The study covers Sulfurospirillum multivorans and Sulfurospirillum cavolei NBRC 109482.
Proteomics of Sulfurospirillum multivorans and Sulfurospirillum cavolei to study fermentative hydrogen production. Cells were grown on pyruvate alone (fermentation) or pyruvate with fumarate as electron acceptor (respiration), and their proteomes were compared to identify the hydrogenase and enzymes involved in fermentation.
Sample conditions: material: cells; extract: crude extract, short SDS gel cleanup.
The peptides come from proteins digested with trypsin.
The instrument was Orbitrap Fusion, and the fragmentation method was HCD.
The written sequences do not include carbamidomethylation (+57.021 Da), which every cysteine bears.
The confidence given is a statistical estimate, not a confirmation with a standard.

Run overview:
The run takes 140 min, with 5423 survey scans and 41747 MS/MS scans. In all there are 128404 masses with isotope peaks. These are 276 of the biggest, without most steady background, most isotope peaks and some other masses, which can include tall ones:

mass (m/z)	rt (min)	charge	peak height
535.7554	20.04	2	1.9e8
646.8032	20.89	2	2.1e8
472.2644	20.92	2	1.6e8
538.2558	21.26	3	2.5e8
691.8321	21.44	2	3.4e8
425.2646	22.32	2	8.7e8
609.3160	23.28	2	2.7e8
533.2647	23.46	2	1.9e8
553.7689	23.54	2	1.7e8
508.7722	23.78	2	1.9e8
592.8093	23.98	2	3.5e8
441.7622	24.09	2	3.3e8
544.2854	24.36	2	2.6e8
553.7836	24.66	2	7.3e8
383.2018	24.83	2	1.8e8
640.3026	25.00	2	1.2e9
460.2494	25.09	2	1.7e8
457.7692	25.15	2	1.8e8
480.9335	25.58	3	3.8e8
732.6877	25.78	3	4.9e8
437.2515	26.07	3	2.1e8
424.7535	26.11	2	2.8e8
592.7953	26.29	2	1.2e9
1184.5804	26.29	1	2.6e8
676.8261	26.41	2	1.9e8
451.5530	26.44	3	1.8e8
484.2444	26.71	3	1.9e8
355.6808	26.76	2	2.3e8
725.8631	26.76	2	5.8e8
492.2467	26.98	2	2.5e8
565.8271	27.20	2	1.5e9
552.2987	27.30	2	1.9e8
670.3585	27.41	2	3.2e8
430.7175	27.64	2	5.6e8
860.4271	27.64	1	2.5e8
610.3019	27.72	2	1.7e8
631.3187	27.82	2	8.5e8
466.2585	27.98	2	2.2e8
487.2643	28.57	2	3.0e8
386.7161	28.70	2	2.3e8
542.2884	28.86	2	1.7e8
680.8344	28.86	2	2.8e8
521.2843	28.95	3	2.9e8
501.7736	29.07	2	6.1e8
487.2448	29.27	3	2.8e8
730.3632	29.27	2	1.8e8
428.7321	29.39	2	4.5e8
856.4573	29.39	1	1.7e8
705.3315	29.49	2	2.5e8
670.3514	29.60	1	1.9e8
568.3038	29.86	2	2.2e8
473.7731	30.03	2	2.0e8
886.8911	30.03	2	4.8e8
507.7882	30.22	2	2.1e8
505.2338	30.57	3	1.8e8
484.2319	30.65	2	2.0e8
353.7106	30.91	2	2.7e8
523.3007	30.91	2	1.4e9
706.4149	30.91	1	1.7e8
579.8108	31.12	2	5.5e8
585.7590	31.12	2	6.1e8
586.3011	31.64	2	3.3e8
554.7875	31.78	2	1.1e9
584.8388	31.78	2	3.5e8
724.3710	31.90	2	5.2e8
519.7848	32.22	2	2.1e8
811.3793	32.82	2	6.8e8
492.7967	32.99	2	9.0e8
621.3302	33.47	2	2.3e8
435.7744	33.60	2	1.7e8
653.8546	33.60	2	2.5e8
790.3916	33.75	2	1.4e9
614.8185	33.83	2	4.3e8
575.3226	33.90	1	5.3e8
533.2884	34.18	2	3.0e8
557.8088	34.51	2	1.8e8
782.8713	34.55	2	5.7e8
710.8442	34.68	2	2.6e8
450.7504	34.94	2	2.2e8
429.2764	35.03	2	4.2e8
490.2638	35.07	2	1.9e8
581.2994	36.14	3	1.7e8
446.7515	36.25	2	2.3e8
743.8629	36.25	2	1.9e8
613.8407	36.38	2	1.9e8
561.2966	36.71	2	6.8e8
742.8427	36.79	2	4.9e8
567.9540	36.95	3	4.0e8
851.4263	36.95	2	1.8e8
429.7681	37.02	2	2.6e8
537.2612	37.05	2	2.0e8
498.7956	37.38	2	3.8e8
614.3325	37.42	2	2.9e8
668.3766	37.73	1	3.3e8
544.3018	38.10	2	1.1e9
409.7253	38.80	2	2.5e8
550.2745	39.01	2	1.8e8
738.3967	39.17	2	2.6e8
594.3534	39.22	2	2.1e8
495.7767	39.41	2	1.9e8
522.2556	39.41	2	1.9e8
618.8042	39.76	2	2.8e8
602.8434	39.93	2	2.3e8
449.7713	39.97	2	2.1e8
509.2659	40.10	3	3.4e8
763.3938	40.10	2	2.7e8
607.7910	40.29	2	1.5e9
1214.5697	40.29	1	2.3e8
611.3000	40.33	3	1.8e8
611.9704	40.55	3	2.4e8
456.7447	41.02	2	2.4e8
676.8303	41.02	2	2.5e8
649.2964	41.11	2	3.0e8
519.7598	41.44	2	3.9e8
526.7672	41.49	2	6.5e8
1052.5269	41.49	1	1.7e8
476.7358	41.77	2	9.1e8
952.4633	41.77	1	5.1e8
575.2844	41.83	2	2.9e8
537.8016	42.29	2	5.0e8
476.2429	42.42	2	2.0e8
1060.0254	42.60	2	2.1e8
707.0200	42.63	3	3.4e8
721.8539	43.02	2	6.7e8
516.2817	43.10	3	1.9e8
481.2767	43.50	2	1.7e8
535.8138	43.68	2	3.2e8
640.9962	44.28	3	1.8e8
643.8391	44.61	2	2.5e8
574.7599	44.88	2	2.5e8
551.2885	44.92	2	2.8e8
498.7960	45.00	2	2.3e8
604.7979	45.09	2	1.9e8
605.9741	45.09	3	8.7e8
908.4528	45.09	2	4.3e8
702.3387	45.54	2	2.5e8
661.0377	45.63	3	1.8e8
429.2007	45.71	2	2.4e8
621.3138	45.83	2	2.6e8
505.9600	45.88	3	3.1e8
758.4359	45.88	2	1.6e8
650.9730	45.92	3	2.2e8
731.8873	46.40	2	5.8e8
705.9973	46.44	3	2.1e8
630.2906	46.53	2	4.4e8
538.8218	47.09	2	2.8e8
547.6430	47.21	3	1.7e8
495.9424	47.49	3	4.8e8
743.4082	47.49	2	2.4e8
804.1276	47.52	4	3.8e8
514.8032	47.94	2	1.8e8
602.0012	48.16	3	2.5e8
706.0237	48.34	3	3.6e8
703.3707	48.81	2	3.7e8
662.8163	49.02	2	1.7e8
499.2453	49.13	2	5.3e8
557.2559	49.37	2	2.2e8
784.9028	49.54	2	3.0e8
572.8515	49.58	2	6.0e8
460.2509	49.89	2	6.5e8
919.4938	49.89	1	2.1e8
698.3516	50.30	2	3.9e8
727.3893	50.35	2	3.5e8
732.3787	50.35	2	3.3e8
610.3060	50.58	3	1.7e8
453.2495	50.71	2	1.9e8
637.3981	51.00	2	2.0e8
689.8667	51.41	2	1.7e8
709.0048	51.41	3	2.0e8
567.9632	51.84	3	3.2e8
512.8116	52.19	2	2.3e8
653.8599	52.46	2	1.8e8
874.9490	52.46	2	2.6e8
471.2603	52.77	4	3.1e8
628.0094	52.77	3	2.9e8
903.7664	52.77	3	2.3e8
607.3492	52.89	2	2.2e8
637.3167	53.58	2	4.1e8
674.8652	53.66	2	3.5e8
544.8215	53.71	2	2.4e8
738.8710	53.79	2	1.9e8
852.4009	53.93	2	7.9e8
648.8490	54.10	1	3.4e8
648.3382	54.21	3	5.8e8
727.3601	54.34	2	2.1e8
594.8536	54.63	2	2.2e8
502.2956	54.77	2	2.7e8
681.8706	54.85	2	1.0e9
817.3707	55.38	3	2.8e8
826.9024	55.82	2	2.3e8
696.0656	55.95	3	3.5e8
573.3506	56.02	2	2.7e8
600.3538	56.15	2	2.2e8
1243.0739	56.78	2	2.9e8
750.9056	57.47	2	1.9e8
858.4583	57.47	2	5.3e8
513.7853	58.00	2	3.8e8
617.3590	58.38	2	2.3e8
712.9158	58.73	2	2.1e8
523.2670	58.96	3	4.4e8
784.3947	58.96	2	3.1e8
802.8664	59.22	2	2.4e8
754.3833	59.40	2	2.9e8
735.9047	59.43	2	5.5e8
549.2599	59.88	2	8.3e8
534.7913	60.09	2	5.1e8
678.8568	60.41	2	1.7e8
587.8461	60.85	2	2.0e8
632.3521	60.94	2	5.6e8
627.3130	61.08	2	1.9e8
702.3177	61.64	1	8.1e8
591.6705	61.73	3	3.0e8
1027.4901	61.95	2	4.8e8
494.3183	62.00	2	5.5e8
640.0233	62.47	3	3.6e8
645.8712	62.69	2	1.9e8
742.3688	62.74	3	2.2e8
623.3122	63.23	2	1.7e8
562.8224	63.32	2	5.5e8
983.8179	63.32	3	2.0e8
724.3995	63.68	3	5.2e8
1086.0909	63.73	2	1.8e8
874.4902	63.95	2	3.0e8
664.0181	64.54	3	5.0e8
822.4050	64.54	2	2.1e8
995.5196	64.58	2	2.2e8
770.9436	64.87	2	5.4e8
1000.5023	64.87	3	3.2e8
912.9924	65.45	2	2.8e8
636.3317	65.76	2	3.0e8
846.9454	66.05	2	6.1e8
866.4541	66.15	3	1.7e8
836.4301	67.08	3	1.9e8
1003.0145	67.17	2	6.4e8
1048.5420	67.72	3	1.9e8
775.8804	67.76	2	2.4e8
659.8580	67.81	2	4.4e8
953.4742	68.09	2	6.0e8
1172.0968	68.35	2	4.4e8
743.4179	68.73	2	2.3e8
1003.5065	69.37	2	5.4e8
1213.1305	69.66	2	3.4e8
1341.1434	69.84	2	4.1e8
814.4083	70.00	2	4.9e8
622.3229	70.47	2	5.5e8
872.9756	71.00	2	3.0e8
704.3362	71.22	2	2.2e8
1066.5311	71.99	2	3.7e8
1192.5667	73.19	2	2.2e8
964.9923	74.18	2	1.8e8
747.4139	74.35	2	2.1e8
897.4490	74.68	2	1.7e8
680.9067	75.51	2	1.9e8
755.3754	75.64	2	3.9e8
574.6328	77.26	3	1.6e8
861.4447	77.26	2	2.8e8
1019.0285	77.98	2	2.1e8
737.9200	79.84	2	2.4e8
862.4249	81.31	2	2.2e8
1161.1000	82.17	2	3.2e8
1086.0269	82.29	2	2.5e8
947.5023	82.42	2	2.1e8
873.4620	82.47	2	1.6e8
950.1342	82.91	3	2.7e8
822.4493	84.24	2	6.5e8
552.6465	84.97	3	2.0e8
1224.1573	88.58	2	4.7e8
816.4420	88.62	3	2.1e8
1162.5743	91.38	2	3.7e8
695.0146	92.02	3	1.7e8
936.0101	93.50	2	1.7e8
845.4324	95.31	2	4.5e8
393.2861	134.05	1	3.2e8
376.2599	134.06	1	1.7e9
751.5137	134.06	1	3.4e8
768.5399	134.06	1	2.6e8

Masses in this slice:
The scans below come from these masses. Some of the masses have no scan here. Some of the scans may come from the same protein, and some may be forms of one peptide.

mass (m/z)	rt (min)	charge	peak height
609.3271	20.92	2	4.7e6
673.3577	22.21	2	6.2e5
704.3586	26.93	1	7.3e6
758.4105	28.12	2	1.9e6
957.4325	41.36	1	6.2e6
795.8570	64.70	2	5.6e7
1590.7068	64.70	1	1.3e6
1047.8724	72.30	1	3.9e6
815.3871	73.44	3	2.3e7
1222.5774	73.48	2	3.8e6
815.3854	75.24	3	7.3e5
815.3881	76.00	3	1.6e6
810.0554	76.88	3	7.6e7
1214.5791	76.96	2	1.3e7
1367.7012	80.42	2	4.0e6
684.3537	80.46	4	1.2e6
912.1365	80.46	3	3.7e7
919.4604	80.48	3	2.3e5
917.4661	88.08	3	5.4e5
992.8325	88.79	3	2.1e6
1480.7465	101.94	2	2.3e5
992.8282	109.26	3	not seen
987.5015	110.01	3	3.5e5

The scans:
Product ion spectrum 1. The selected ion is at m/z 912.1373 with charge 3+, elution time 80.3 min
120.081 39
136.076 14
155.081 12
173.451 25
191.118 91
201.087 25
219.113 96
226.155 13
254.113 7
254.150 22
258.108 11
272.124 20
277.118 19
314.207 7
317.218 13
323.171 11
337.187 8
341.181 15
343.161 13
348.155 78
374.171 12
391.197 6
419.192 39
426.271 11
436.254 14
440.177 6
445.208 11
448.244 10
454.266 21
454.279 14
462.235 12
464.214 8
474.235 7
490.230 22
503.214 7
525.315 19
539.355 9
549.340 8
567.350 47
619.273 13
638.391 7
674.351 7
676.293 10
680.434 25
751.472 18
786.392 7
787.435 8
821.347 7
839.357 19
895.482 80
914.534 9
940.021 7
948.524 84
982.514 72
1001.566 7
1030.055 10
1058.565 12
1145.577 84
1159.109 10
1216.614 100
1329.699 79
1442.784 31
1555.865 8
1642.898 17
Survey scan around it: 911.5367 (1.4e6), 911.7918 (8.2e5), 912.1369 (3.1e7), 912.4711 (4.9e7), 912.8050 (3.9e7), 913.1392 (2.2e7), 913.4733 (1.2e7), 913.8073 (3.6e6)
Best candidate: AFEAAEGYPGVSLIIAYSPCIAHGIK
ID confidence: confident, 99%
Close rivals: n/a
From: Pyruvate-ferredoxin/flavodoxin oxidoreductase (por, A0AA86AQI5)
Annotated peaks: 317.218 y3, 454.279 y4, 525.315 y5, 895.482 y8, 448.244 y8^2, 982.514 y9, 1145.577 y10, 1216.614 y11, 1329.699 y12, 1442.784 y13, 1555.865 y14, 1642.898 y15, 948.524 y18^2, 1030.055 y19^2, 1058.565 y20^2, 219.113 b2, 348.155 b3, 419.192 b4, 490.230 b5, 619.273 b6, 676.293 b7, 839.357 b8, 821.347 b8-H2O, 191.118 a2, 391.197 a4, 462.235 a5, 155.081 int(PG), 201.087 int(EA), 254.113 int(EAA-H2O), 254.150 int(PGV), 258.108 int(AEG), 272.124 int(EAA), 277.118 int(FE), 314.207 int(SLI), 341.181 int(PGVS), 454.266 int(PGVSL), 567.350 int(PGVSLI), 120.081 F immonium, 136.076 Y immonium

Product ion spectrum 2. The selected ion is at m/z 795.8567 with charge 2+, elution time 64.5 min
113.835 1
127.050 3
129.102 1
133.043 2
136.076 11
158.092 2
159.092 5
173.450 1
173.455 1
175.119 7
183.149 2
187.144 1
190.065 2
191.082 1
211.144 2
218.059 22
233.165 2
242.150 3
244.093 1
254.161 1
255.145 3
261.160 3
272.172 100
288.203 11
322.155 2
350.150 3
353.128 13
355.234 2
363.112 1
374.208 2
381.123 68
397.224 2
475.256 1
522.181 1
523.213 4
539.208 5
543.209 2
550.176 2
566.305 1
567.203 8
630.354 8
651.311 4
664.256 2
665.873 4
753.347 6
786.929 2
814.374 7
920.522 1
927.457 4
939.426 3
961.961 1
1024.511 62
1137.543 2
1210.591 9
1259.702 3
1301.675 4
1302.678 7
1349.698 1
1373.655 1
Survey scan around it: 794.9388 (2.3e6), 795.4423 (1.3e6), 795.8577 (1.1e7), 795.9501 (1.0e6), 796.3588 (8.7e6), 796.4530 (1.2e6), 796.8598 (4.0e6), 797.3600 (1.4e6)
Best candidate: CGYWPIYTYDPR
ID confidence: confident, 99%
Close rivals: n/a
From: Pyruvate-ferredoxin/flavodoxin oxidoreductase (por, A0AA86AQI5)
Annotated peaks: 175.119 y1, 272.172 y2, 651.311 y5, 814.374 y6, 927.457 y7, 1024.511 y8, 1210.591 y9, 1373.655 y10, 218.059 b2, 381.123 b3, 567.203 b4, 664.256 b5, 158.092 y1-NH3, 254.161 y2-H2O, 255.145 y2-NH3, 363.112 b3-H2O, 133.043 a1, 190.065 a2, 353.128 a3, 539.208 a4, 183.149 int(PI-CO), 211.144 int(PI), 322.155 int(YW-CO), 350.150 int(YW), 374.208 int(PIY), 397.224 int(WPI), 475.256 int(PIYT), 543.209 int(YTYD), 753.347 int(PIYTYD), 136.076 Y immonium, 159.092 W immonium

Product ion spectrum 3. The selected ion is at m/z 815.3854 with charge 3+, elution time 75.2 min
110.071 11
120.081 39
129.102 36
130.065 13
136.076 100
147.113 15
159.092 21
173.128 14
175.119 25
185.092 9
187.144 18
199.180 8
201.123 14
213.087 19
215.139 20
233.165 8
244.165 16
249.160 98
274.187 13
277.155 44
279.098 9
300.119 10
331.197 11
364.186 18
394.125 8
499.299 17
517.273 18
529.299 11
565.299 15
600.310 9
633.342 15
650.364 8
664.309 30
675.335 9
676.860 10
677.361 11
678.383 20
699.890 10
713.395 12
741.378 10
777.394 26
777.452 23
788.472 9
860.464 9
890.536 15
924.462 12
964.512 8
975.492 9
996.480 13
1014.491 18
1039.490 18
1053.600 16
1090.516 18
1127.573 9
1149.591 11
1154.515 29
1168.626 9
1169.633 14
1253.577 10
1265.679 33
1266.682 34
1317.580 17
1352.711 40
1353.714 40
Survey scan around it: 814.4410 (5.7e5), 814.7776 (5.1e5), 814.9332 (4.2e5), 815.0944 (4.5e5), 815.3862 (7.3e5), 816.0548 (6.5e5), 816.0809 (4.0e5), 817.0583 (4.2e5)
Best candidate: ITGKEPDWSLYDDFLM(+15.99)NEVR
ID confidence: confident, 99%
Close rivals: n/a
From: Pyruvate-ferredoxin/flavodoxin oxidoreductase (por, A0AA86AQI5)
Annotated peaks: 175.119 y1, 274.187 y2, 517.273 y4, 664.309 y5, 777.394 y6, 924.462 y7, 1039.490 y8, 1154.515 y9, 1317.580 y10, 215.139 b2, 529.299 b5, 741.378 b7, 1014.491 b9, 1127.573 b10, 600.310 y5-CH4SO, 713.395 y6-CH4SO, 860.464 y7-CH4SO, 975.492 y8-CH4SO, 1090.516 y9-CH4SO, 1253.577 y10-CH4SO, 996.480 b9-H2O, 187.144 a2, 244.165 a3, 364.186 int(SLY), 394.125 int(YDD), 120.081 F immonium, 136.076 Y immonium, 159.092 W immonium

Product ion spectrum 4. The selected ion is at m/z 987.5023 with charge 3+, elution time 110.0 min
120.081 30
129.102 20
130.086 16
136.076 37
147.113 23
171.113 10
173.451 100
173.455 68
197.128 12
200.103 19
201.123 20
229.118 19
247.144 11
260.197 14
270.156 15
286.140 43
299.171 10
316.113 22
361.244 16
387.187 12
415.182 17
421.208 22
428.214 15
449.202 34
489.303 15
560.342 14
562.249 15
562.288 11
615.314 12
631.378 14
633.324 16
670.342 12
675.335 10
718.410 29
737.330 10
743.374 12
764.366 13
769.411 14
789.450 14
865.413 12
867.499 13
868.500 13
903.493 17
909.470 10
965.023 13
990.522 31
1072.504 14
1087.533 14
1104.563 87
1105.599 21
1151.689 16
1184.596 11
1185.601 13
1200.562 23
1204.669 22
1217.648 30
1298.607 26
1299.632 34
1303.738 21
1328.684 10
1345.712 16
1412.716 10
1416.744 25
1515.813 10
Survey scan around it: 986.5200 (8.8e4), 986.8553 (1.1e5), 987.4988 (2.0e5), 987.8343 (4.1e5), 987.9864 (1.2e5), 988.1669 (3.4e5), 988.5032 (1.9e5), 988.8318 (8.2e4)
Best candidate: DLGYIAMTYGNVFVAQINSNASAAQTIK
ID confidence: confident, 99%
Close rivals: n/a
From: Pyruvate-ferredoxin/flavodoxin oxidoreductase (por, A0AA86AQI5)
Annotated peaks: 147.113 y1, 260.197 y2, 361.244 y3, 489.303 y4, 560.342 y5, 631.378 y6, 718.410 y7, 789.450 y8, 903.493 y9, 990.522 y10, 1104.563 y11, 1217.648 y12, 1345.712 y13, 1416.744 y14, 1515.813 y15, 229.118 b2, 286.140 b3, 449.202 b4, 562.288 b5, 633.324 b6, 764.366 b7, 865.413 b8, 1298.607 b12, 129.102 y1-H2O, 130.086 y1-NH3, 1087.533 y11-NH3, 1328.684 y13-NH3, 615.314 b6-H2O, 201.123 a2, 421.208 a4, 171.113 int(LG), 200.103 int(AQ), 247.144 int(VF), 299.171 int(VAQ), 120.081 F immonium, 136.076 Y immonium

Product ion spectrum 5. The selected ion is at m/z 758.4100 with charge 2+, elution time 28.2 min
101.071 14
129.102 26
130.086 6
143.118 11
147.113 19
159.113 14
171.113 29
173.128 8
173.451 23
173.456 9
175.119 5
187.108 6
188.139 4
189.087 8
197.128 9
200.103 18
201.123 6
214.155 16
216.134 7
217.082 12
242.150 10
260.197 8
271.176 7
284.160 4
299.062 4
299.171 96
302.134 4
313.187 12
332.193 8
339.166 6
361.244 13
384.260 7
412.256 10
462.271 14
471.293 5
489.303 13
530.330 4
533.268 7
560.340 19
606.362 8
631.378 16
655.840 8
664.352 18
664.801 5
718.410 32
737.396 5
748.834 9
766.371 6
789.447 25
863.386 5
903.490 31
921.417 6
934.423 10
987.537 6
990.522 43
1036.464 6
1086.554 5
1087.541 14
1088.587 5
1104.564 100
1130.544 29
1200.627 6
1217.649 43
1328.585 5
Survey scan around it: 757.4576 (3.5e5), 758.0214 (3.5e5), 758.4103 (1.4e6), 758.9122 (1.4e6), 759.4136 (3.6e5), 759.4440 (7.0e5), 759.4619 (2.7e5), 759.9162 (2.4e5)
Compared with scan 4, this peptide measures about 1444.68 Da lighter. The peaks in common include scan 4's y5, y6, y7, y8, y9, y10, y11 and y12.
Best candidate: VAQINSNASAAQTIK
ID confidence: confident, 99%
Close rivals: n/a
From: Pyruvate-ferredoxin/flavodoxin oxidoreductase (por, A0AA86AQI5)
Annotated peaks: 147.113 y1, 260.197 y2, 361.244 y3, 489.303 y4, 560.340 y5, 631.378 y6, 718.410 y7, 789.447 y8, 903.490 y9, 990.522 y10, 1104.564 y11, 1217.649 y12, 171.113 b2, 299.171 b3, 412.256 b4, 129.102 y1-H2O, 130.086 y1-NH3, 471.293 y4-H2O, 1086.554 y11-H2O, 1087.541 y11-NH3, 1200.627 y12-NH3, 664.352 y13-H2O^2, 143.118 a2, 271.176 a3, 384.260 a4, 200.103 int(AQ), 214.155 int(QI-CO), 242.150 int(QI), 313.187 int(AQI), 101.071 Q immonium

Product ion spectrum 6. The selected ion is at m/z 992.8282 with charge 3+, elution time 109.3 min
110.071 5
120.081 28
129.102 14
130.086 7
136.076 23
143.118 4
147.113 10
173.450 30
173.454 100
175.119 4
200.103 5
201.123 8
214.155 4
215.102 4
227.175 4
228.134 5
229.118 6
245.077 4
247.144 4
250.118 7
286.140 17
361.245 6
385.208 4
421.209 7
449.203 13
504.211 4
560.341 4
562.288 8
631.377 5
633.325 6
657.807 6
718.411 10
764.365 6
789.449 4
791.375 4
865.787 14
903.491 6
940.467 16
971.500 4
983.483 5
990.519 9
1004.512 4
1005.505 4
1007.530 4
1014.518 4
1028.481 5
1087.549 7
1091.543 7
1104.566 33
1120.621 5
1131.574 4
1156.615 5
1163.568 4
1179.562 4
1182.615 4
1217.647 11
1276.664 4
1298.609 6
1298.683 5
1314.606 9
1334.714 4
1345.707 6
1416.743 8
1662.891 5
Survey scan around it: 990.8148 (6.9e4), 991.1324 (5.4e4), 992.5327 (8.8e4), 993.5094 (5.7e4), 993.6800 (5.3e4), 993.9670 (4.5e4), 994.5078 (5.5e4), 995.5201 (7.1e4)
Compared with scan 4, this peptide measures about 15.98 Da heavier. The peaks in common include scan 4's y7, y8, y9, y10, y11, y12, y13 and y14. Shifted by that mass: scan 4's b12 to 1314.606.
Best candidate: DLGYIAM(+15.99)TYGNVFVAQINSNASAAQTIK
ID confidence: confident, 99%
Close rivals: n/a
From: Pyruvate-ferredoxin/flavodoxin oxidoreductase (por, A0AA86AQI5)
Annotated peaks: 147.113 y1, 361.245 y3, 560.341 y5, 631.377 y6, 718.411 y7, 789.449 y8, 903.491 y9, 990.519 y10, 1104.566 y11, 1217.647 y12, 1345.707 y13, 1416.743 y14, 1662.891 y16, 229.118 b2, 286.140 b3, 449.203 b4, 562.288 b5, 633.325 b6, 1314.606 b12, 129.102 y1-H2O, 130.086 y1-NH3, 1087.549 y11-NH3, 201.123 a2, 421.209 a4, 971.500 precursor-CH4SO^3, 200.103 int(AQ), 228.134 int(IN), 247.144 int(VF), 120.081 F immonium, 136.076 Y immonium

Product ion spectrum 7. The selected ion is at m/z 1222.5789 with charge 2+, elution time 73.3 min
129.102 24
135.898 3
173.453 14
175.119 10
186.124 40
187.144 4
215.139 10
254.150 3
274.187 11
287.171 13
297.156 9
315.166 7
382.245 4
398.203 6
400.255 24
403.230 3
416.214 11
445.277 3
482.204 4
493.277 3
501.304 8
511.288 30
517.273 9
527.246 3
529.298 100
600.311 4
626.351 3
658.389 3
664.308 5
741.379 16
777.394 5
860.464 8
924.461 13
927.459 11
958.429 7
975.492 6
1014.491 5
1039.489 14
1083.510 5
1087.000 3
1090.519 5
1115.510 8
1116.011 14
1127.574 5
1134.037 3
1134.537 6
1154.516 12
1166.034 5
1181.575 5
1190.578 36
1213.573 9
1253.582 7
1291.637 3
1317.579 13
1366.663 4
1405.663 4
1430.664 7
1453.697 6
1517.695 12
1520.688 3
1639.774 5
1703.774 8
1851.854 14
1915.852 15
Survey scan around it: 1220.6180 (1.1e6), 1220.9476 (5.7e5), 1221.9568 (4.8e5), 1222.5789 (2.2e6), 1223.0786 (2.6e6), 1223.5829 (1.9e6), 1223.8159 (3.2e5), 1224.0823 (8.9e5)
The same neutral mass as scan 3, in a different charge state, but 2 min earlier. Recurring here: that scan's y2, y4, y5, y6, y7, y8, y9 and y10.
Best candidate: ITGKEPDWSLYDDFLM(+15.99)NEVR
ID confidence: confident, 99%
Close rivals: n/a
From: Pyruvate-ferredoxin/flavodoxin oxidoreductase (por, A0AA86AQI5)
Annotated peaks: 175.119 y1, 274.187 y2, 403.230 y3, 517.273 y4, 664.308 y5, 777.394 y6, 924.461 y7, 1039.489 y8, 1154.516 y9, 1317.579 y10, 1430.664 y11, 1517.695 y12, 1703.774 y13, 1915.852 y15, 958.429 y15^2, 1087.000 y17^2, 1115.510 y18^2, 1166.034 y19^2, 215.139 b2, 400.255 b4, 529.298 b5, 626.351 b6, 741.379 b7, 927.459 b8, 1014.491 b9, 1127.574 b10, 1405.663 b12, 1520.688 b13, 600.311 y5-CH4SO, 860.464 y7-CH4SO, 975.492 y8-CH4SO, 1090.519 y9-CH4SO, 1253.582 y10-CH4SO, 1366.663 y11-CH4SO, 1453.697 y12-CH4SO, 1639.774 y13-CH4SO, 1851.854 y15-CH4SO, 1083.510 y18-CH4SO^2, 1134.037 y19-CH4SO^2, 254.150 b3-H2O, 382.245 b4-H2O, 511.288 b5-H2O, 187.144 a2, 501.304 a5, 1190.578 precursor-CH4SO^2, 1213.573 precursor-H2O^2, 186.124 int(GK), 287.171 int(TGK), 297.156 int(GKE-H2O), 315.166 int(GKE), 416.214 int(TGKE), 1116.011 y18^2 M+1, 1134.537 y19-CH4SO^2 M+1

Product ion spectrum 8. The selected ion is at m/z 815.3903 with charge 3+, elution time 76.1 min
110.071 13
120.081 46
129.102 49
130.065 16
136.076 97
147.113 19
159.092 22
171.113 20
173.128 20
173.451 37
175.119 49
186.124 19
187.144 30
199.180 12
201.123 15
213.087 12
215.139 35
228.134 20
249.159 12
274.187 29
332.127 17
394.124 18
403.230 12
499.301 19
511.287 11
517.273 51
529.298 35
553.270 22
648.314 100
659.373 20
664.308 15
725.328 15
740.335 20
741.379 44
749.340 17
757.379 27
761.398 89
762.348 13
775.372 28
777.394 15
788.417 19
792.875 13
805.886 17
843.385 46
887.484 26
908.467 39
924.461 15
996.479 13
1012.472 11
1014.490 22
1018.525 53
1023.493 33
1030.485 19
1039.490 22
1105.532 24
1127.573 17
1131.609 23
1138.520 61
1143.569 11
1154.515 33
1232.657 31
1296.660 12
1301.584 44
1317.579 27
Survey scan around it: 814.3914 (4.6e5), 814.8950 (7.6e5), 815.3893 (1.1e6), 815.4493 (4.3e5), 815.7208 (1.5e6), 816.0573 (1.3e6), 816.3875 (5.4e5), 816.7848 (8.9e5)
The same neutral mass as scan 7, in a different charge state, but 3 min later. Recurring here: scan 7's y3, y4, y5, y6, y7, y8, y9 and y10.
Best candidate: ITGKEPDWSLYDDFLM(+15.99)NEVR
ID confidence: possible, 60%
Close rivals: ITGKEPDW(+15.99)SLYDDFLMNEVR, possible, 40%
The doubt is over which residue is modified.
From: Pyruvate-ferredoxin/flavodoxin oxidoreductase (por, A0AA86AQI5)
Annotated peaks (first sequence): 175.119 y1, 274.187 y2, 403.230 y3, 517.273 y4, 664.308 y5, 777.394 y6, 924.461 y7, 1039.490 y8, 1154.515 y9, 1317.579 y10, 215.139 b2, 529.298 b5, 741.379 b7, 1014.490 b9, 1127.573 b10, 843.385 y13-H2O^2, 511.287 b5-H2O, 996.479 b9-H2O, 187.144 a2, 394.124 int(YDD), 762.348 int(PDWSLY), 120.081 F immonium, 136.076 Y immonium, 159.092 W immonium

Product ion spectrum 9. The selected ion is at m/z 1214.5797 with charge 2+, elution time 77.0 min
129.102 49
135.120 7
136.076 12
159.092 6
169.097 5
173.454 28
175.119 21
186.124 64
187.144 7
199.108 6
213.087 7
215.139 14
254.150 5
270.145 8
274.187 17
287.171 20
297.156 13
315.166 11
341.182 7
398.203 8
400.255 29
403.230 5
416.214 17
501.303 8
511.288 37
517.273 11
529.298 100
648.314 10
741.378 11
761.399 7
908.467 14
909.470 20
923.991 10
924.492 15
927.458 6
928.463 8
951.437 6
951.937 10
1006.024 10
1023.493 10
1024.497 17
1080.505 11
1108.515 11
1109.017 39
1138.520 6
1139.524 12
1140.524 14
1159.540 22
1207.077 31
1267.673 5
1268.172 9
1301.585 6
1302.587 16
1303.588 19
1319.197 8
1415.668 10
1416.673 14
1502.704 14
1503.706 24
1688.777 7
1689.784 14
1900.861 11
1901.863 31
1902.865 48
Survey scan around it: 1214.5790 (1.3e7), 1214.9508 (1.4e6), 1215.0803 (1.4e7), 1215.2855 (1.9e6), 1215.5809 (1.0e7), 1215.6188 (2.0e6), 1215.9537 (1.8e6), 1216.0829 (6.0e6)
Against scan 3, the neutral mass is about 15.99 Da lighter. Recurring here: scan 3's b2, b5, b7, y1, y2 and y4. Shifted by that mass: that scan's y5 to 648.314, y6 to 761.399, y7 to 908.467, y8 to 1023.493, y9 to 1138.520.
Best candidate: ITGKEPDWSLYDDFLMNEVR
ID confidence: confident, 99%
Close rivals: n/a
From: Pyruvate-ferredoxin/flavodoxin oxidoreductase (por, A0AA86AQI5)
Annotated peaks: 175.119 y1, 274.187 y2, 403.230 y3, 517.273 y4, 648.314 y5, 761.399 y6, 908.467 y7, 1023.493 y8, 1138.520 y9, 1301.585 y10, 215.139 b2, 400.255 b4, 529.298 b5, 741.378 b7, 927.458 b8, 254.150 b3-H2O, 511.288 b5-H2O, 187.144 a2, 501.303 a5, 287.171 int(TGK), 297.156 int(GKE-H2O), 315.166 int(GKE), 416.214 int(TGKE), 136.076 Y immonium, 159.092 W immonium

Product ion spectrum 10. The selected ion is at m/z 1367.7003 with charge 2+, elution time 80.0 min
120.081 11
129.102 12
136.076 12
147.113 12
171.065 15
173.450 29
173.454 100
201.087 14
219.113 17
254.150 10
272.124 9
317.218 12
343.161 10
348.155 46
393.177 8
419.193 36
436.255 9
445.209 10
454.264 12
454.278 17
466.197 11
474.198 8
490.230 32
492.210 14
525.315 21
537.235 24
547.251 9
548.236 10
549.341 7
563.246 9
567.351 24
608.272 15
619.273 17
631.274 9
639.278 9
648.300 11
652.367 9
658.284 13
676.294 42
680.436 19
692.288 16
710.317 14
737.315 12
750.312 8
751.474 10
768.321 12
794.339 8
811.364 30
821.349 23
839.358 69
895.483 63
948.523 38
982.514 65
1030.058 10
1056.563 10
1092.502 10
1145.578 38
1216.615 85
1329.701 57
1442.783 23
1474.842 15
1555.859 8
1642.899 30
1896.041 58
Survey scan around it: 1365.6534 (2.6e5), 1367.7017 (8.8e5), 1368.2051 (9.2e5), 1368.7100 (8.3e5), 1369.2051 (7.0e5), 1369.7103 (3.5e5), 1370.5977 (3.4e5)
Same neutral mass as scan 1, at another charge and at about the same time. Recurring here: scan 1's y10, y11, y12, y13, y14, y15, y18^2 and y19^2.
Best candidate: AFEAAEGYPGVSLIIAYSPCIAHGIK
ID confidence: confident, 99%
Close rivals: n/a
From: Pyruvate-ferredoxin/flavodoxin oxidoreductase (por, A0AA86AQI5)
Annotated peaks: 147.113 y1, 317.218 y3, 454.278 y4, 525.315 y5, 895.483 y8, 982.514 y9, 1145.578 y10, 1216.615 y11, 1329.701 y12, 1442.783 y13, 1555.859 y14, 1642.899 y15, 1896.041 y18, 948.523 y18^2, 1030.058 y19^2, 219.113 b2, 348.155 b3, 419.193 b4, 490.230 b5, 619.273 b6, 676.294 b7, 839.358 b8, 1092.502 b11, 129.102 y1-H2O, 658.284 b7-H2O, 821.349 b8-H2O, 648.300 a7, 811.364 a8, 201.087 int(EA), 254.150 int(PGV), 272.124 int(EAA), 454.264 int(PGVSL), 567.351 int(PGVSLI), 120.081 F immonium, 136.076 Y immonium

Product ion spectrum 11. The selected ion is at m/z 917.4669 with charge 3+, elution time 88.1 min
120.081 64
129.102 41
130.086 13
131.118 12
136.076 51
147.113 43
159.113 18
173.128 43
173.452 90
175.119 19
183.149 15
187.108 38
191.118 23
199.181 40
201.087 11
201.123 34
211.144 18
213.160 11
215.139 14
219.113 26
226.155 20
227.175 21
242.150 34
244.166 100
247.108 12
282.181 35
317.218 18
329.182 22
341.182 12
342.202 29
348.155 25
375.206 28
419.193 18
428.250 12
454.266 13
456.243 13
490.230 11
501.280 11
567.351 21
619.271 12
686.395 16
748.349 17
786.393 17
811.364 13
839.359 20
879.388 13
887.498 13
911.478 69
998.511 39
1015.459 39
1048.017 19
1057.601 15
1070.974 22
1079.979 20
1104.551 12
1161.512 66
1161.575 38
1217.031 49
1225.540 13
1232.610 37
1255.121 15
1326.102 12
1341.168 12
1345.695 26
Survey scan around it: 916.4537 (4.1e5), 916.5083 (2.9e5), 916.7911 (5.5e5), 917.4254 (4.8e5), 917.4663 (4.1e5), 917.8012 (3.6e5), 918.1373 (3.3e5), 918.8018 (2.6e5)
Compared with scan 1, the neutral mass is about 15.99 Da heavier. Shared peaks include scan 1's b2, b3, b4, b5, b6, b8 and y3. Moved by the same mass, divided by the ion's charge: that scan's y8 to 911.478, y8^2 to 456.243, y9 to 998.511, y10 to 1161.575, y11 to 1232.610.
Best candidate: AFEAAEGYPGVSLIIAYSPCIAH(+15.99)GIK
ID confidence: likely, 65%
Close rivals: AFEAAEGYPGVSLIIAYSP(+15.99)CIAHGIK, unlikely, 5%
The doubt is over which residue is modified.
From: Pyruvate-ferredoxin/flavodoxin oxidoreductase (por, A0AA86AQI5), if the peptide is right
Annotated peaks (first sequence): 147.113 y1, 317.218 y3, 159.113 y3^2, 911.478 y8, 456.243 y8^2, 998.511 y9, 1161.575 y10, 1232.610 y11, 1345.695 y12, 219.113 b2, 348.155 b3, 419.193 b4, 490.230 b5, 619.271 b6, 839.359 b8, 129.102 y1-H2O, 130.086 y1-NH3, 1161.512 b12-H2O, 191.118 a2, 811.364 a8, 341.182 int(PGVS), 454.266 int(PGVSL), 567.351 int(PGVSLI), 120.081 F immonium, 136.076 Y immonium

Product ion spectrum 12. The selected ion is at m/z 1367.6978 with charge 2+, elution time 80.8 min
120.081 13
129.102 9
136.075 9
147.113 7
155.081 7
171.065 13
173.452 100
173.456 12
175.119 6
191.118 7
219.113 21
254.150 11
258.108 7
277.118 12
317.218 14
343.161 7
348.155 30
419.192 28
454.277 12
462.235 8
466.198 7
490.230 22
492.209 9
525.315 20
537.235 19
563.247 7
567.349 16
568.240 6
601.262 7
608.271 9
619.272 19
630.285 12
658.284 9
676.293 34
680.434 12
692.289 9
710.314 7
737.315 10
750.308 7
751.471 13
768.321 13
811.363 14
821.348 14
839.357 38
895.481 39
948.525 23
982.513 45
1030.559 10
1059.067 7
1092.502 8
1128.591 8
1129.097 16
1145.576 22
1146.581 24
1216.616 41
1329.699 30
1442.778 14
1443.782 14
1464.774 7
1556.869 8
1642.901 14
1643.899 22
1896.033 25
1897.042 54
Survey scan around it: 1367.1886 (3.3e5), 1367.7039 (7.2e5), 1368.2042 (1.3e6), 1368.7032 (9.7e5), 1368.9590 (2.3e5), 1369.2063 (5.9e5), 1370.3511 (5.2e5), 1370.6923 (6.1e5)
Same precursor as scan 10. Shared peaks include scan 10's y9, y10, y11, y12, y13, y15, y18 and y18^2.
Best candidate: AFEAAEGYPGVSLIIAYSPCIAHGIK
ID confidence: confident, 99%
Close rivals: n/a
From: Pyruvate-ferredoxin/flavodoxin oxidoreductase (por, A0AA86AQI5)
Annotated peaks: 147.113 y1, 317.218 y3, 454.277 y4, 525.315 y5, 895.481 y8, 982.513 y9, 1145.576 y10, 1216.616 y11, 1329.699 y12, 1442.778 y13, 1642.901 y15, 1896.033 y18, 948.525 y18^2, 219.113 b2, 348.155 b3, 419.192 b4, 490.230 b5, 619.272 b6, 676.293 b7, 839.357 b8, 1092.502 b11, 129.102 y1-H2O, 601.262 b6-H2O, 658.284 b7-H2O, 821.348 b8-H2O, 191.118 a2, 462.235 a5, 811.363 a8, 155.081 int(PG), 254.150 int(PGV), 258.108 int(AEG), 277.118 int(FE), 567.349 int(PGVSLI), 120.081 F immonium, 136.075 Y immonium, 1146.581 y10 M+1, 1443.782 y13 M+1, 1643.899 y15 M+1, 1897.042 y18 M+1

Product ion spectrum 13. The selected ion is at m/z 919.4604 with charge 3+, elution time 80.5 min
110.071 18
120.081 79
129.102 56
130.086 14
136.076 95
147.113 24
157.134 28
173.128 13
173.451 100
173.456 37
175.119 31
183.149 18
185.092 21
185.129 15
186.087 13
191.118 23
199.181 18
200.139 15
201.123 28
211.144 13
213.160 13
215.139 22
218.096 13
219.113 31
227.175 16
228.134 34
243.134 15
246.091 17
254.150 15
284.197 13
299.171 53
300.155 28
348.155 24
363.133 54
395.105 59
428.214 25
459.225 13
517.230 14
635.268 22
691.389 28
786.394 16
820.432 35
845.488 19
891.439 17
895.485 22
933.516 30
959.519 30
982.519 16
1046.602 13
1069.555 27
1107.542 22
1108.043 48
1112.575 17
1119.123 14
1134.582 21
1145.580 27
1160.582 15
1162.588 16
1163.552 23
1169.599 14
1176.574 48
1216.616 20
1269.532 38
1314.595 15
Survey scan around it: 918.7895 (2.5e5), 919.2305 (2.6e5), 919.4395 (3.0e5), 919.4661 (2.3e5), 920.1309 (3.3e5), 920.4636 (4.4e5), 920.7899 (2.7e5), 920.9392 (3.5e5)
Best candidate: no reliable match

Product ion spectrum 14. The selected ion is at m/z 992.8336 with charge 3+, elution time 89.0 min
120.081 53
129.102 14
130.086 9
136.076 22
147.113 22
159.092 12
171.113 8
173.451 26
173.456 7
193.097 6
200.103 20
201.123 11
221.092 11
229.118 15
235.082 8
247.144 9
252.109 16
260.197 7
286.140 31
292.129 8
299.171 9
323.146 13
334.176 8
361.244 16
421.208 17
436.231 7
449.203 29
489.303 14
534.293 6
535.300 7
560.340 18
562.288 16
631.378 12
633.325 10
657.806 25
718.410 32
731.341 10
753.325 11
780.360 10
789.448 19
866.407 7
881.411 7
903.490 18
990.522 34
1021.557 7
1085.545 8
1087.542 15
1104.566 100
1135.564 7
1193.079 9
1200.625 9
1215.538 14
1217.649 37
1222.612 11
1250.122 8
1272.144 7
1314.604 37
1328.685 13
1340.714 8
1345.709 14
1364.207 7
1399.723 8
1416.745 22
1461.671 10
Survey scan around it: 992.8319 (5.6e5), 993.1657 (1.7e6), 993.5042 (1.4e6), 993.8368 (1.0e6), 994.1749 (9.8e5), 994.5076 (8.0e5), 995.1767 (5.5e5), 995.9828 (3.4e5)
The same precursor as scan 6, but 20 min earlier. The peaks in common include that scan's y7, y8, y9, y10, y11, y12, y13 and y14.
Best candidate: DLGYIAM(+15.99)TYGNVFVAQINSNASAAQTIK
ID confidence: confident, 99%
Close rivals: n/a
From: Pyruvate-ferredoxin/flavodoxin oxidoreductase (por, A0AA86AQI5)
Annotated peaks: 147.113 y1, 260.197 y2, 361.244 y3, 489.303 y4, 560.340 y5, 631.378 y6, 718.410 y7, 789.448 y8, 903.490 y9, 990.522 y10, 1104.566 y11, 1217.649 y12, 1345.709 y13, 1416.745 y14, 229.118 b2, 286.140 b3, 449.203 b4, 562.288 b5, 633.325 b6, 780.360 b7, 881.411 b8, 1215.538 b11, 1314.604 b12, 1461.671 b13, 129.102 y1-H2O, 130.086 y1-NH3, 1087.542 y11-NH3, 1200.625 y12-NH3, 1328.685 y13-NH3, 1399.723 y14-NH3, 201.123 a2, 421.208 a4, 534.293 a5, 171.113 int(LG), 193.097 int(GY-CO), 200.103 int(AQ), 221.092 int(GY), 247.144 int(VF), 299.171 int(VAQ), 334.176 int(LGY), 120.081 F immonium, 136.076 Y immonium

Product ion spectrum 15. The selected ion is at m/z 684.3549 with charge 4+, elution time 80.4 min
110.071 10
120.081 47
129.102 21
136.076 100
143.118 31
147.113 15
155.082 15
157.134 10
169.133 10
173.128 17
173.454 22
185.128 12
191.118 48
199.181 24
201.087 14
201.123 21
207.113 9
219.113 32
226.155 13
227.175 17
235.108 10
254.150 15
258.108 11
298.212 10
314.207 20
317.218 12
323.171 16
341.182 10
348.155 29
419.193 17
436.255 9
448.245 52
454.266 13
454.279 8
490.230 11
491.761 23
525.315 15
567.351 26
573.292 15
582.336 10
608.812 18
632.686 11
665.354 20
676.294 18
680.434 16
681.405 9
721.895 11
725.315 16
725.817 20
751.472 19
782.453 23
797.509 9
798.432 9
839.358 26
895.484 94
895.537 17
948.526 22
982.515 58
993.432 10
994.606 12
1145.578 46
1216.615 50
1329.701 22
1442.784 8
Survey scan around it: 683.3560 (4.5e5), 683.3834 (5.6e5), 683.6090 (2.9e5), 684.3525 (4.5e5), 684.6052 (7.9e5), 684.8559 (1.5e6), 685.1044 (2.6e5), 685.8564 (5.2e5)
Same neutral mass as scan 1, in a different charge state and at about the same time. Recurring here: that scan's y8, y8^2, y9, y10, y11, y12, y13 and y18^2.
Best candidate: AFEAAEGYPGVSLIIAYSPCIAHGIK
ID confidence: confident, 99%
Close rivals: n/a
From: Pyruvate-ferredoxin/flavodoxin oxidoreductase (por, A0AA86AQI5)
Annotated peaks: 147.113 y1, 317.218 y3, 454.279 y4, 525.315 y5, 798.432 y7, 895.484 y8, 448.245 y8^2, 982.515 y9, 491.761 y9^2, 1145.578 y10, 573.292 y10^2, 1216.615 y11, 608.812 y11^2, 1329.701 y12, 665.354 y12^2, 1442.784 y13, 721.895 y13^2, 948.526 y18^2, 632.686 y18^3, 219.113 b2, 348.155 b3, 419.193 b4, 490.230 b5, 676.294 b7, 839.358 b8, 993.432 b10, 129.102 y1-H2O, 191.118 a2, 155.082 int(PG), 157.134 int(IA-CO), 173.128 int(SL-CO), 185.128 int(IA), 199.181 int(LI-CO), 201.087 int(EA), 201.123 int(SL), 207.113 int(AY-CO), 227.175 int(LI), 235.108 int(AY), 254.150 int(PGV), 258.108 int(AEG), 298.212 int(IIA), 314.207 int(SLI), 341.182 int(PGVS), 454.266 int(PGVSL), 567.351 int(PGVSLI), 110.071 H immonium, 120.081 F immonium, 136.076 Y immonium
Likely also present: GIPVGWHEGENMSAATVVLTVLHAGGK (4+, m/z 683.36): 582.336 y6, 681.405 y7, 782.453 y8, 895.537 y9, 994.606 y10

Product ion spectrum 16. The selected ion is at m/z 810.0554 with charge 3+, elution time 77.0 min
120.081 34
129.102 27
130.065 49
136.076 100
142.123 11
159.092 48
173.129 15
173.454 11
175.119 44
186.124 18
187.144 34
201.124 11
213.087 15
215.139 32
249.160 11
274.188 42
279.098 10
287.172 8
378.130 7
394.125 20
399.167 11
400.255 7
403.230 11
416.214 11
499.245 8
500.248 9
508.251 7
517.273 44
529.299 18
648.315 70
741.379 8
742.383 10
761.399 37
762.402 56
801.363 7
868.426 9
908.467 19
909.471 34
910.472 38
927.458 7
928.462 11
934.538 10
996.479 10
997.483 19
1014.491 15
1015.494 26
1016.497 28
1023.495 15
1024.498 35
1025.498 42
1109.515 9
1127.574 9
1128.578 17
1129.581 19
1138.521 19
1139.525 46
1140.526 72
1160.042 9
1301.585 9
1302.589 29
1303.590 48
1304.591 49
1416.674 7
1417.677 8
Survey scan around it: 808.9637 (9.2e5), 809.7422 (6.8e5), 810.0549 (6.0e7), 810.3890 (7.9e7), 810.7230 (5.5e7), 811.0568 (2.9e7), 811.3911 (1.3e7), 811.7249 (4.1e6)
The same neutral mass as scan 9, at another charge and at about the same time. Recurring here: scan 9's y3, y4, y5, y6, y7, y8, y9 and y10.
Best candidate: ITGKEPDWSLYDDFLMNEVR
ID confidence: confident, 99%
Close rivals: n/a
From: Pyruvate-ferredoxin/flavodoxin oxidoreductase (por, A0AA86AQI5)
Annotated peaks: 175.119 y1, 274.188 y2, 403.230 y3, 517.273 y4, 648.315 y5, 761.399 y6, 908.467 y7, 1023.495 y8, 1138.521 y9, 1301.585 y10, 215.139 b2, 400.255 b4, 529.299 b5, 741.379 b7, 927.458 b8, 1014.491 b9, 1127.574 b10, 500.248 y4-NH3, 996.479 b9-H2O, 187.144 a2, 173.129 int(SL-CO), 186.124 int(GK), 201.124 int(SL), 213.087 int(PD), 279.098 int(YD), 287.172 int(TGK), 378.130 int(DDF), 394.125 int(YDD), 399.167 int(PDW), 416.214 int(TGKE), 120.081 F immonium, 136.076 Y immonium, 159.092 W immonium

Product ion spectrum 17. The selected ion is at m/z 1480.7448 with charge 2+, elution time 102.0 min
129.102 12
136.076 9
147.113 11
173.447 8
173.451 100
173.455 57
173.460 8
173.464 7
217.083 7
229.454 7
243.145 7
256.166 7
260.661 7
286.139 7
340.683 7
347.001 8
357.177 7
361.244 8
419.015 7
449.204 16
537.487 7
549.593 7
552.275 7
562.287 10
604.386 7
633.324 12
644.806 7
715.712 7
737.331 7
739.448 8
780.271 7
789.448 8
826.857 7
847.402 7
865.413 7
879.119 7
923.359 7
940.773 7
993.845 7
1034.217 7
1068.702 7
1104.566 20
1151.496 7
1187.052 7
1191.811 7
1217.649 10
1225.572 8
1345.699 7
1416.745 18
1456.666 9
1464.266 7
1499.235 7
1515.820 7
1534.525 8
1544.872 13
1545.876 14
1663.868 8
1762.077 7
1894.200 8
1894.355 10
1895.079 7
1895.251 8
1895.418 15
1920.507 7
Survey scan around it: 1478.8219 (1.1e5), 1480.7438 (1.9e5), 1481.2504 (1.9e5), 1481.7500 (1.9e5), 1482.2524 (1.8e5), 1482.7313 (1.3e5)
The same neutral mass as scan 4, at another charge, but 8 min earlier. Recurring here: scan 4's y1, y3, y8, y11, y12, y13, y14 and y15.
Best candidate: DLGYIAMTYGNVFVAQINSNASAAQTIK
ID confidence: probable, 90%
Close rivals: n/a
From: Pyruvate-ferredoxin/flavodoxin oxidoreductase (por, A0AA86AQI5)
Annotated peaks: 147.113 y1, 361.244 y3, 789.448 y8, 1104.566 y11, 1217.649 y12, 1345.699 y13, 1416.745 y14, 1515.820 y15, 286.139 b3, 449.204 b4, 562.287 b5, 633.324 b6, 865.413 b8, 129.102 y1-H2O, 847.402 b8-H2O, 136.076 Y immonium

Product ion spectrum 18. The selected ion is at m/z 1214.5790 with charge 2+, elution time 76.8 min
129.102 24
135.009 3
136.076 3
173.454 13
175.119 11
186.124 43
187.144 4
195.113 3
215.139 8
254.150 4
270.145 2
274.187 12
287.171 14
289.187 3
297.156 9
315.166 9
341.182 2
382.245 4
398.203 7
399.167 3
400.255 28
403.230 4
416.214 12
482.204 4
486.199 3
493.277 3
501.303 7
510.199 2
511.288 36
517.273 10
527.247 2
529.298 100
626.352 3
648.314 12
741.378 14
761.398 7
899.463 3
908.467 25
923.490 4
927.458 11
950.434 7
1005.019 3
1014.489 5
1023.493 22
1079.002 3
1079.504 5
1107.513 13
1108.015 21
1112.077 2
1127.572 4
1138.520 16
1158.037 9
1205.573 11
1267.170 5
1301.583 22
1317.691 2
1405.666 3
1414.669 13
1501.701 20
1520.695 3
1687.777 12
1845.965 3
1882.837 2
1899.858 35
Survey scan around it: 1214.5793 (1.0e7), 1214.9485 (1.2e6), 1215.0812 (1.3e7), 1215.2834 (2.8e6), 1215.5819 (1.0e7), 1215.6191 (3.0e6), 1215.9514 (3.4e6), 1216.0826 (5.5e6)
The same neutral mass as scan 16, in a different charge state and at about the same time. Recurring here: scan 16's y3, y4, y5, y6, y7, y8, y9 and y10.
Best candidate: ITGKEPDWSLYDDFLMNEVR
ID confidence: confident, 99%
Close rivals: n/a
From: Pyruvate-ferredoxin/flavodoxin oxidoreductase (por, A0AA86AQI5)
Annotated peaks: 175.119 y1, 274.187 y2, 403.230 y3, 517.273 y4, 648.314 y5, 761.398 y6, 908.467 y7, 1023.493 y8, 1138.520 y9, 1301.583 y10, 1414.669 y11, 1501.701 y12, 1687.777 y13, 1899.858 y15, 950.434 y15^2, 1079.002 y17^2, 1107.513 y18^2, 1158.037 y19^2, 215.139 b2, 400.255 b4, 529.298 b5, 626.352 b6, 741.378 b7, 927.458 b8, 1014.489 b9, 1127.572 b10, 1405.666 b12, 1520.695 b13, 1882.837 y15-NH3, 254.150 b3-H2O, 382.245 b4-H2O, 511.288 b5-H2O, 187.144 a2, 501.303 a5, 899.463 a8, 1205.573 precursor-H2O^2, 186.124 int(GK), 287.171 int(TGK), 297.156 int(GKE-H2O), 315.166 int(GKE), 399.167 int(PDW), 416.214 int(TGKE), 486.199 int(PDWS), 136.076 Y immonium, 1079.504 y17^2 M+1, 1108.015 y18^2 M+1

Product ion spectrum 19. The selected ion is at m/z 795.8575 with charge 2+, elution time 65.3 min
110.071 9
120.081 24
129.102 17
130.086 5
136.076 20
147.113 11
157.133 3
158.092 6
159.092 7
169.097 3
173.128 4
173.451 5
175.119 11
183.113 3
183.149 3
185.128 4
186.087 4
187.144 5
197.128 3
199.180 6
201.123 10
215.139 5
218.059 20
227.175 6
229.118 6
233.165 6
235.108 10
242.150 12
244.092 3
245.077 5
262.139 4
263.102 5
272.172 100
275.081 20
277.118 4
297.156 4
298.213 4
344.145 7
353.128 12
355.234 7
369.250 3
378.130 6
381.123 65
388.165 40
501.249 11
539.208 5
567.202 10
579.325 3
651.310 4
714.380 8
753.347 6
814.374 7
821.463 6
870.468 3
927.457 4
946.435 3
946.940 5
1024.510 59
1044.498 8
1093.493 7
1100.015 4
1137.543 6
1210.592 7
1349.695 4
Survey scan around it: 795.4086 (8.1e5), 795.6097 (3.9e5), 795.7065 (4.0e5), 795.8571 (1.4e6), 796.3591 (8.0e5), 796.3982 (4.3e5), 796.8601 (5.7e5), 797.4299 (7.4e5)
Same precursor as scan 2. Recurring here: scan 2's b4, y1, y2, y5, y6, y7, y8 and y9.
Best candidate: CGYWPIYTYDPR
ID confidence: confident, 99%
Close rivals: n/a
From: Pyruvate-ferredoxin/flavodoxin oxidoreductase (por, A0AA86AQI5)
Annotated peaks: 175.119 y1, 272.172 y2, 651.310 y5, 814.374 y6, 927.457 y7, 1024.510 y8, 1210.592 y9, 218.059 b2, 381.123 b3, 567.202 b4, 158.092 y1-NH3, 353.128 a3, 539.208 a4, 753.347 int(PIYTYD), 136.076 Y immonium, 159.092 W immonium

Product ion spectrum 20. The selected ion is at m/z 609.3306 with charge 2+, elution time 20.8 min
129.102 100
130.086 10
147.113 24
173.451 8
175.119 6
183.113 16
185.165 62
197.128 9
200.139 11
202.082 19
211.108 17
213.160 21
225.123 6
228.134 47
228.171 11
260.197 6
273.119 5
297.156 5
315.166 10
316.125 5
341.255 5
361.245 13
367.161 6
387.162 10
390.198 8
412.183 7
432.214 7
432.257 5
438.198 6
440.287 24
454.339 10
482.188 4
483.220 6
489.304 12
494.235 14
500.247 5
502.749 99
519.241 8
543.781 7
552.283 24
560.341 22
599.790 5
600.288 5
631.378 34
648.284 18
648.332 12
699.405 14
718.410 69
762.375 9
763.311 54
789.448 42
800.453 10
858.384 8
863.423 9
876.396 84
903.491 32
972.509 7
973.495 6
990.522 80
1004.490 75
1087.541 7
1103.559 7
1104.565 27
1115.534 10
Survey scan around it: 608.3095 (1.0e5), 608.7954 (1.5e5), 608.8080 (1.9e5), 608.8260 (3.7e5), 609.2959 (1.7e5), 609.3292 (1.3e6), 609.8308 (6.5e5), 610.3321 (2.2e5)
Relative to scan 5, this peptide measures about 298.16 Da lighter. Recurring here: scan 5's y4, y5, y6, y7, y8, y9, y10 and y11.
Best candidate: INSNASAAQTIK
ID confidence: confident, 99%
Close rivals: n/a
From: Pyruvate-ferredoxin/flavodoxin oxidoreductase (por, A0AA86AQI5)
Annotated peaks: 147.113 y1, 260.197 y2, 361.245 y3, 489.304 y4, 560.341 y5, 631.378 y6, 718.410 y7, 789.448 y8, 903.491 y9, 990.522 y10, 1104.565 y11, 228.134 b2, 315.166 b3, 500.247 b5, 129.102 y1-H2O, 130.086 y1-NH3, 972.509 y10-H2O, 973.495 y10-NH3, 1087.541 y11-NH3, 543.781 y11-H2O^2, 211.108 b2-NH3, 297.156 b3-H2O, 412.183 b4-NH3, 483.220 b5-NH3, 200.139 a2, 273.119 int(SNA), 316.125 int(NSN), 387.162 int(NSNA)

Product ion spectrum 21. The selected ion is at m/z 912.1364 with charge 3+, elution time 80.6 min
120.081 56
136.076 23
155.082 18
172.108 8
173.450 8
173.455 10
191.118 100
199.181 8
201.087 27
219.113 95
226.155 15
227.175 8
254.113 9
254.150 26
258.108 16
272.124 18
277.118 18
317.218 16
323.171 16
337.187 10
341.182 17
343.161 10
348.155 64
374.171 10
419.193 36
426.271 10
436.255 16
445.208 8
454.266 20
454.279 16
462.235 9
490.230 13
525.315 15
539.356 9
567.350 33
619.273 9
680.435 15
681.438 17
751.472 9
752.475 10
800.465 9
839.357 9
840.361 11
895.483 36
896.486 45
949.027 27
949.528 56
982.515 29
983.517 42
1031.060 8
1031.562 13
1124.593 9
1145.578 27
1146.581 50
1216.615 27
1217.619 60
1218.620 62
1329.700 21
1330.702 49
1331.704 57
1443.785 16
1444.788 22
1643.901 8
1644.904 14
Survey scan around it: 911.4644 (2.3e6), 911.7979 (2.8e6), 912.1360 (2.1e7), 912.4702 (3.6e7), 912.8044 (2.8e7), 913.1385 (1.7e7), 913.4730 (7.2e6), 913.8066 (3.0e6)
The same neutral mass as scan 10, in a different charge state. Shared peaks include that scan's y3, y4, y5, y8, y9, y10, y11 and y12.
Best candidate: AFEAAEGYPGVSLIIAYSPCIAHGIK
ID confidence: confident, 99%
Close rivals: n/a
From: Pyruvate-ferredoxin/flavodoxin oxidoreductase (por, A0AA86AQI5)
Annotated peaks: 317.218 y3, 454.279 y4, 525.315 y5, 895.483 y8, 982.515 y9, 1145.578 y10, 1216.615 y11, 1329.700 y12, 219.113 b2, 348.155 b3, 419.193 b4, 490.230 b5, 619.273 b6, 839.357 b8, 191.118 a2, 462.235 a5, 254.113 int(EAA-H2O), 254.150 int(PGV), 258.108 int(AEG), 272.124 int(EAA), 341.182 int(PGVS), 454.266 int(PGVSL), 567.350 int(PGVSLI), 120.081 F immonium, 136.076 Y immonium

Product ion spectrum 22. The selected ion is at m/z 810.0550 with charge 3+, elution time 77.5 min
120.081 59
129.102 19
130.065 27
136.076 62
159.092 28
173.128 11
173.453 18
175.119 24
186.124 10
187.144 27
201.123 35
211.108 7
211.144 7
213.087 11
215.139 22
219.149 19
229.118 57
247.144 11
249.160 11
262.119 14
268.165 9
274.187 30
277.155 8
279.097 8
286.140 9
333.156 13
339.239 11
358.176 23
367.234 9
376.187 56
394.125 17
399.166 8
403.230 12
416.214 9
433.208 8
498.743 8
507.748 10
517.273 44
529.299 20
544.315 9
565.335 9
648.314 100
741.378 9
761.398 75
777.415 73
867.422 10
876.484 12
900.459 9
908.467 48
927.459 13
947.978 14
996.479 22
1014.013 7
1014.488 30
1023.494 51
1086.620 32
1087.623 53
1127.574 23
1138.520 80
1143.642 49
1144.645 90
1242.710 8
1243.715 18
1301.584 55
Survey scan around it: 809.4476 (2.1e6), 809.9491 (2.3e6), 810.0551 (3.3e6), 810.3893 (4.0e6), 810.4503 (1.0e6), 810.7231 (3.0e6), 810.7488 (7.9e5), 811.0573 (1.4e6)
The same neutral mass as scan 18, at another charge. Recurring here: that scan's y3, y4, y5, y6, y7, y8, y9 and y10.
Best candidate: ITGKEPDWSLYDDFLMNEVR
ID confidence: confident, 99%
Close rivals: n/a
From: Pyruvate-ferredoxin/flavodoxin oxidoreductase (por, A0AA86AQI5)
Annotated peaks: 175.119 y1, 274.187 y2, 403.230 y3, 517.273 y4, 648.314 y5, 761.398 y6, 908.467 y7, 1023.494 y8, 1138.520 y9, 1301.584 y10, 215.139 b2, 529.299 b5, 741.378 b7, 927.459 b8, 1014.488 b9, 507.748 b9^2, 1127.574 b10, 996.479 b9-H2O, 498.743 b9-H2O^2, 187.144 a2, 173.128 int(SL-CO), 186.124 int(GK), 201.123 int(SL), 213.087 int(PD), 249.160 int(LY-CO), 277.155 int(LY), 279.097 int(YD), 394.125 int(YDD), 399.166 int(PDW), 416.214 int(TGKE), 120.081 F immonium, 136.076 Y immonium, 159.092 W immonium
Likely also present: EVFVGPLVPDIAFSK (2+, m/z 809.45): 229.118 b2, 376.187 b3, 565.335 y5, 777.415 y7, 876.484 y8, 1086.620 y10, 1143.642 y11, 1242.710 y12

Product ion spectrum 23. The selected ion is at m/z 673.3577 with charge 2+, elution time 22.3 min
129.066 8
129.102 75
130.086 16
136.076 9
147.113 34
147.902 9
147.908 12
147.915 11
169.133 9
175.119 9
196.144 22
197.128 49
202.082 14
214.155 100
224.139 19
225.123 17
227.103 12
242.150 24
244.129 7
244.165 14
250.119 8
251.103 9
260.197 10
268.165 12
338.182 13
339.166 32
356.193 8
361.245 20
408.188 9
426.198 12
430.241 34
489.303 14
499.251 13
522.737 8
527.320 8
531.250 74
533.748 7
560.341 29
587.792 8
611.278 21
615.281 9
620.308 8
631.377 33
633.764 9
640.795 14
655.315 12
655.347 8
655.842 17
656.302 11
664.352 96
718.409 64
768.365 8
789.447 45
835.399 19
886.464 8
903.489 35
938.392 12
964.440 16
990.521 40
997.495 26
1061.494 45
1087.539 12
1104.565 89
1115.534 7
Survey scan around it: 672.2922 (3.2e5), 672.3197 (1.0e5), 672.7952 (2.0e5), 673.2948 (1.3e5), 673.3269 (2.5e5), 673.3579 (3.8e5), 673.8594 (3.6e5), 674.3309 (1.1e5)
Compared with scan 20, this peptide measures about 128.05 Da heavier. The peaks in common include scan 20's y4, y5, y6, y7, y8, y9, y10 and y11. Shifted by that mass: scan 20's b2 to 356.193 (b3 here).
Best candidate: QINSNASAAQTIK
ID confidence: confident, 99%
Close rivals: n/a
From: Pyruvate-ferredoxin/flavodoxin oxidoreductase (por, A0AA86AQI5)
Annotated peaks: 147.113 y1, 260.197 y2, 361.245 y3, 489.303 y4, 560.341 y5, 631.377 y6, 718.409 y7, 789.447 y8, 903.489 y9, 990.521 y10, 1104.565 y11, 242.150 b2, 356.193 b3, 129.102 y1-H2O, 130.086 y1-NH3, 886.464 y9-NH3, 1087.539 y11-NH3, 224.139 b2-H2O, 225.123 b2-NH3, 338.182 b3-H2O, 339.166 b3-NH3, 426.198 b4-NH3, 611.278 b6-NH3, 768.365 b8-H2O, 214.155 a2, 664.352 precursor-H2O^2, 202.082 int(NS)

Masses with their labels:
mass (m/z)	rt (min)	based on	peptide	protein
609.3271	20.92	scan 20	INSNASAAQTIK	por
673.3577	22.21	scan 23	QINSNASAAQTIK	por
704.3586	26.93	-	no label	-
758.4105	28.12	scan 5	VAQINSNASAAQTIK	por
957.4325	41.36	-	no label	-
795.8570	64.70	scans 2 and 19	CGYWPIYTYDPR	por
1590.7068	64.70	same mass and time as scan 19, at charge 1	CGYWPIYTYDPR	por
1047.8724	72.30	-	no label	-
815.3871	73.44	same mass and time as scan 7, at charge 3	ITGKEPDWSLYDDFLM(+15.99)NEVR	por
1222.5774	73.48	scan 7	ITGKEPDWSLYDDFLM(+15.99)NEVR	por
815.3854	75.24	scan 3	ITGKEPDWSLYDDFLM(+15.99)NEVR	por
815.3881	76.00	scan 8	ITGKEPDWSLYDDFLM(+15.99)NEVR (site uncertain)	por
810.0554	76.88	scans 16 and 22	ITGKEPDWSLYDDFLMNEVR	por
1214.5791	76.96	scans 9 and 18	ITGKEPDWSLYDDFLMNEVR	por
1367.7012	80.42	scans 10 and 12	AFEAAEGYPGVSLIIAYSPCIAHGIK	por
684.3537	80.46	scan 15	AFEAAEGYPGVSLIIAYSPCIAHGIK	por
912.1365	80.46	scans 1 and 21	AFEAAEGYPGVSLIIAYSPCIAHGIK	por
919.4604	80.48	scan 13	no label	-
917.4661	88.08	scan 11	AFEAAEGYPGVSLIIAYSPCIAH(+15.99)GIK (uncertain)	por, if the peptide is right
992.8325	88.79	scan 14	DLGYIAM(+15.99)TYGNVFVAQINSNASAAQTIK	por
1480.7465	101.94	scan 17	DLGYIAMTYGNVFVAQINSNASAAQTIK	por
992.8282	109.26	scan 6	DLGYIAM(+15.99)TYGNVFVAQINSNASAAQTIK	por
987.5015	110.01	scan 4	DLGYIAMTYGNVFVAQINSNASAAQTIK	por

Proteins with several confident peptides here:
- Scans 1, 2, 3, 4, 5, 6, 7, 8, 9, 10, 12, 14, 15, 16, 17, 18, 19, 20, 21, 22 and 23: 7 peptides of Pyruvate-ferredoxin/flavodoxin oxidoreductase (por, A0AA86AQI5). These scans cover residues 1032-1085, 1101-1112 and 1123-1142 of its 1187 residues. Scan 11 may belong here too.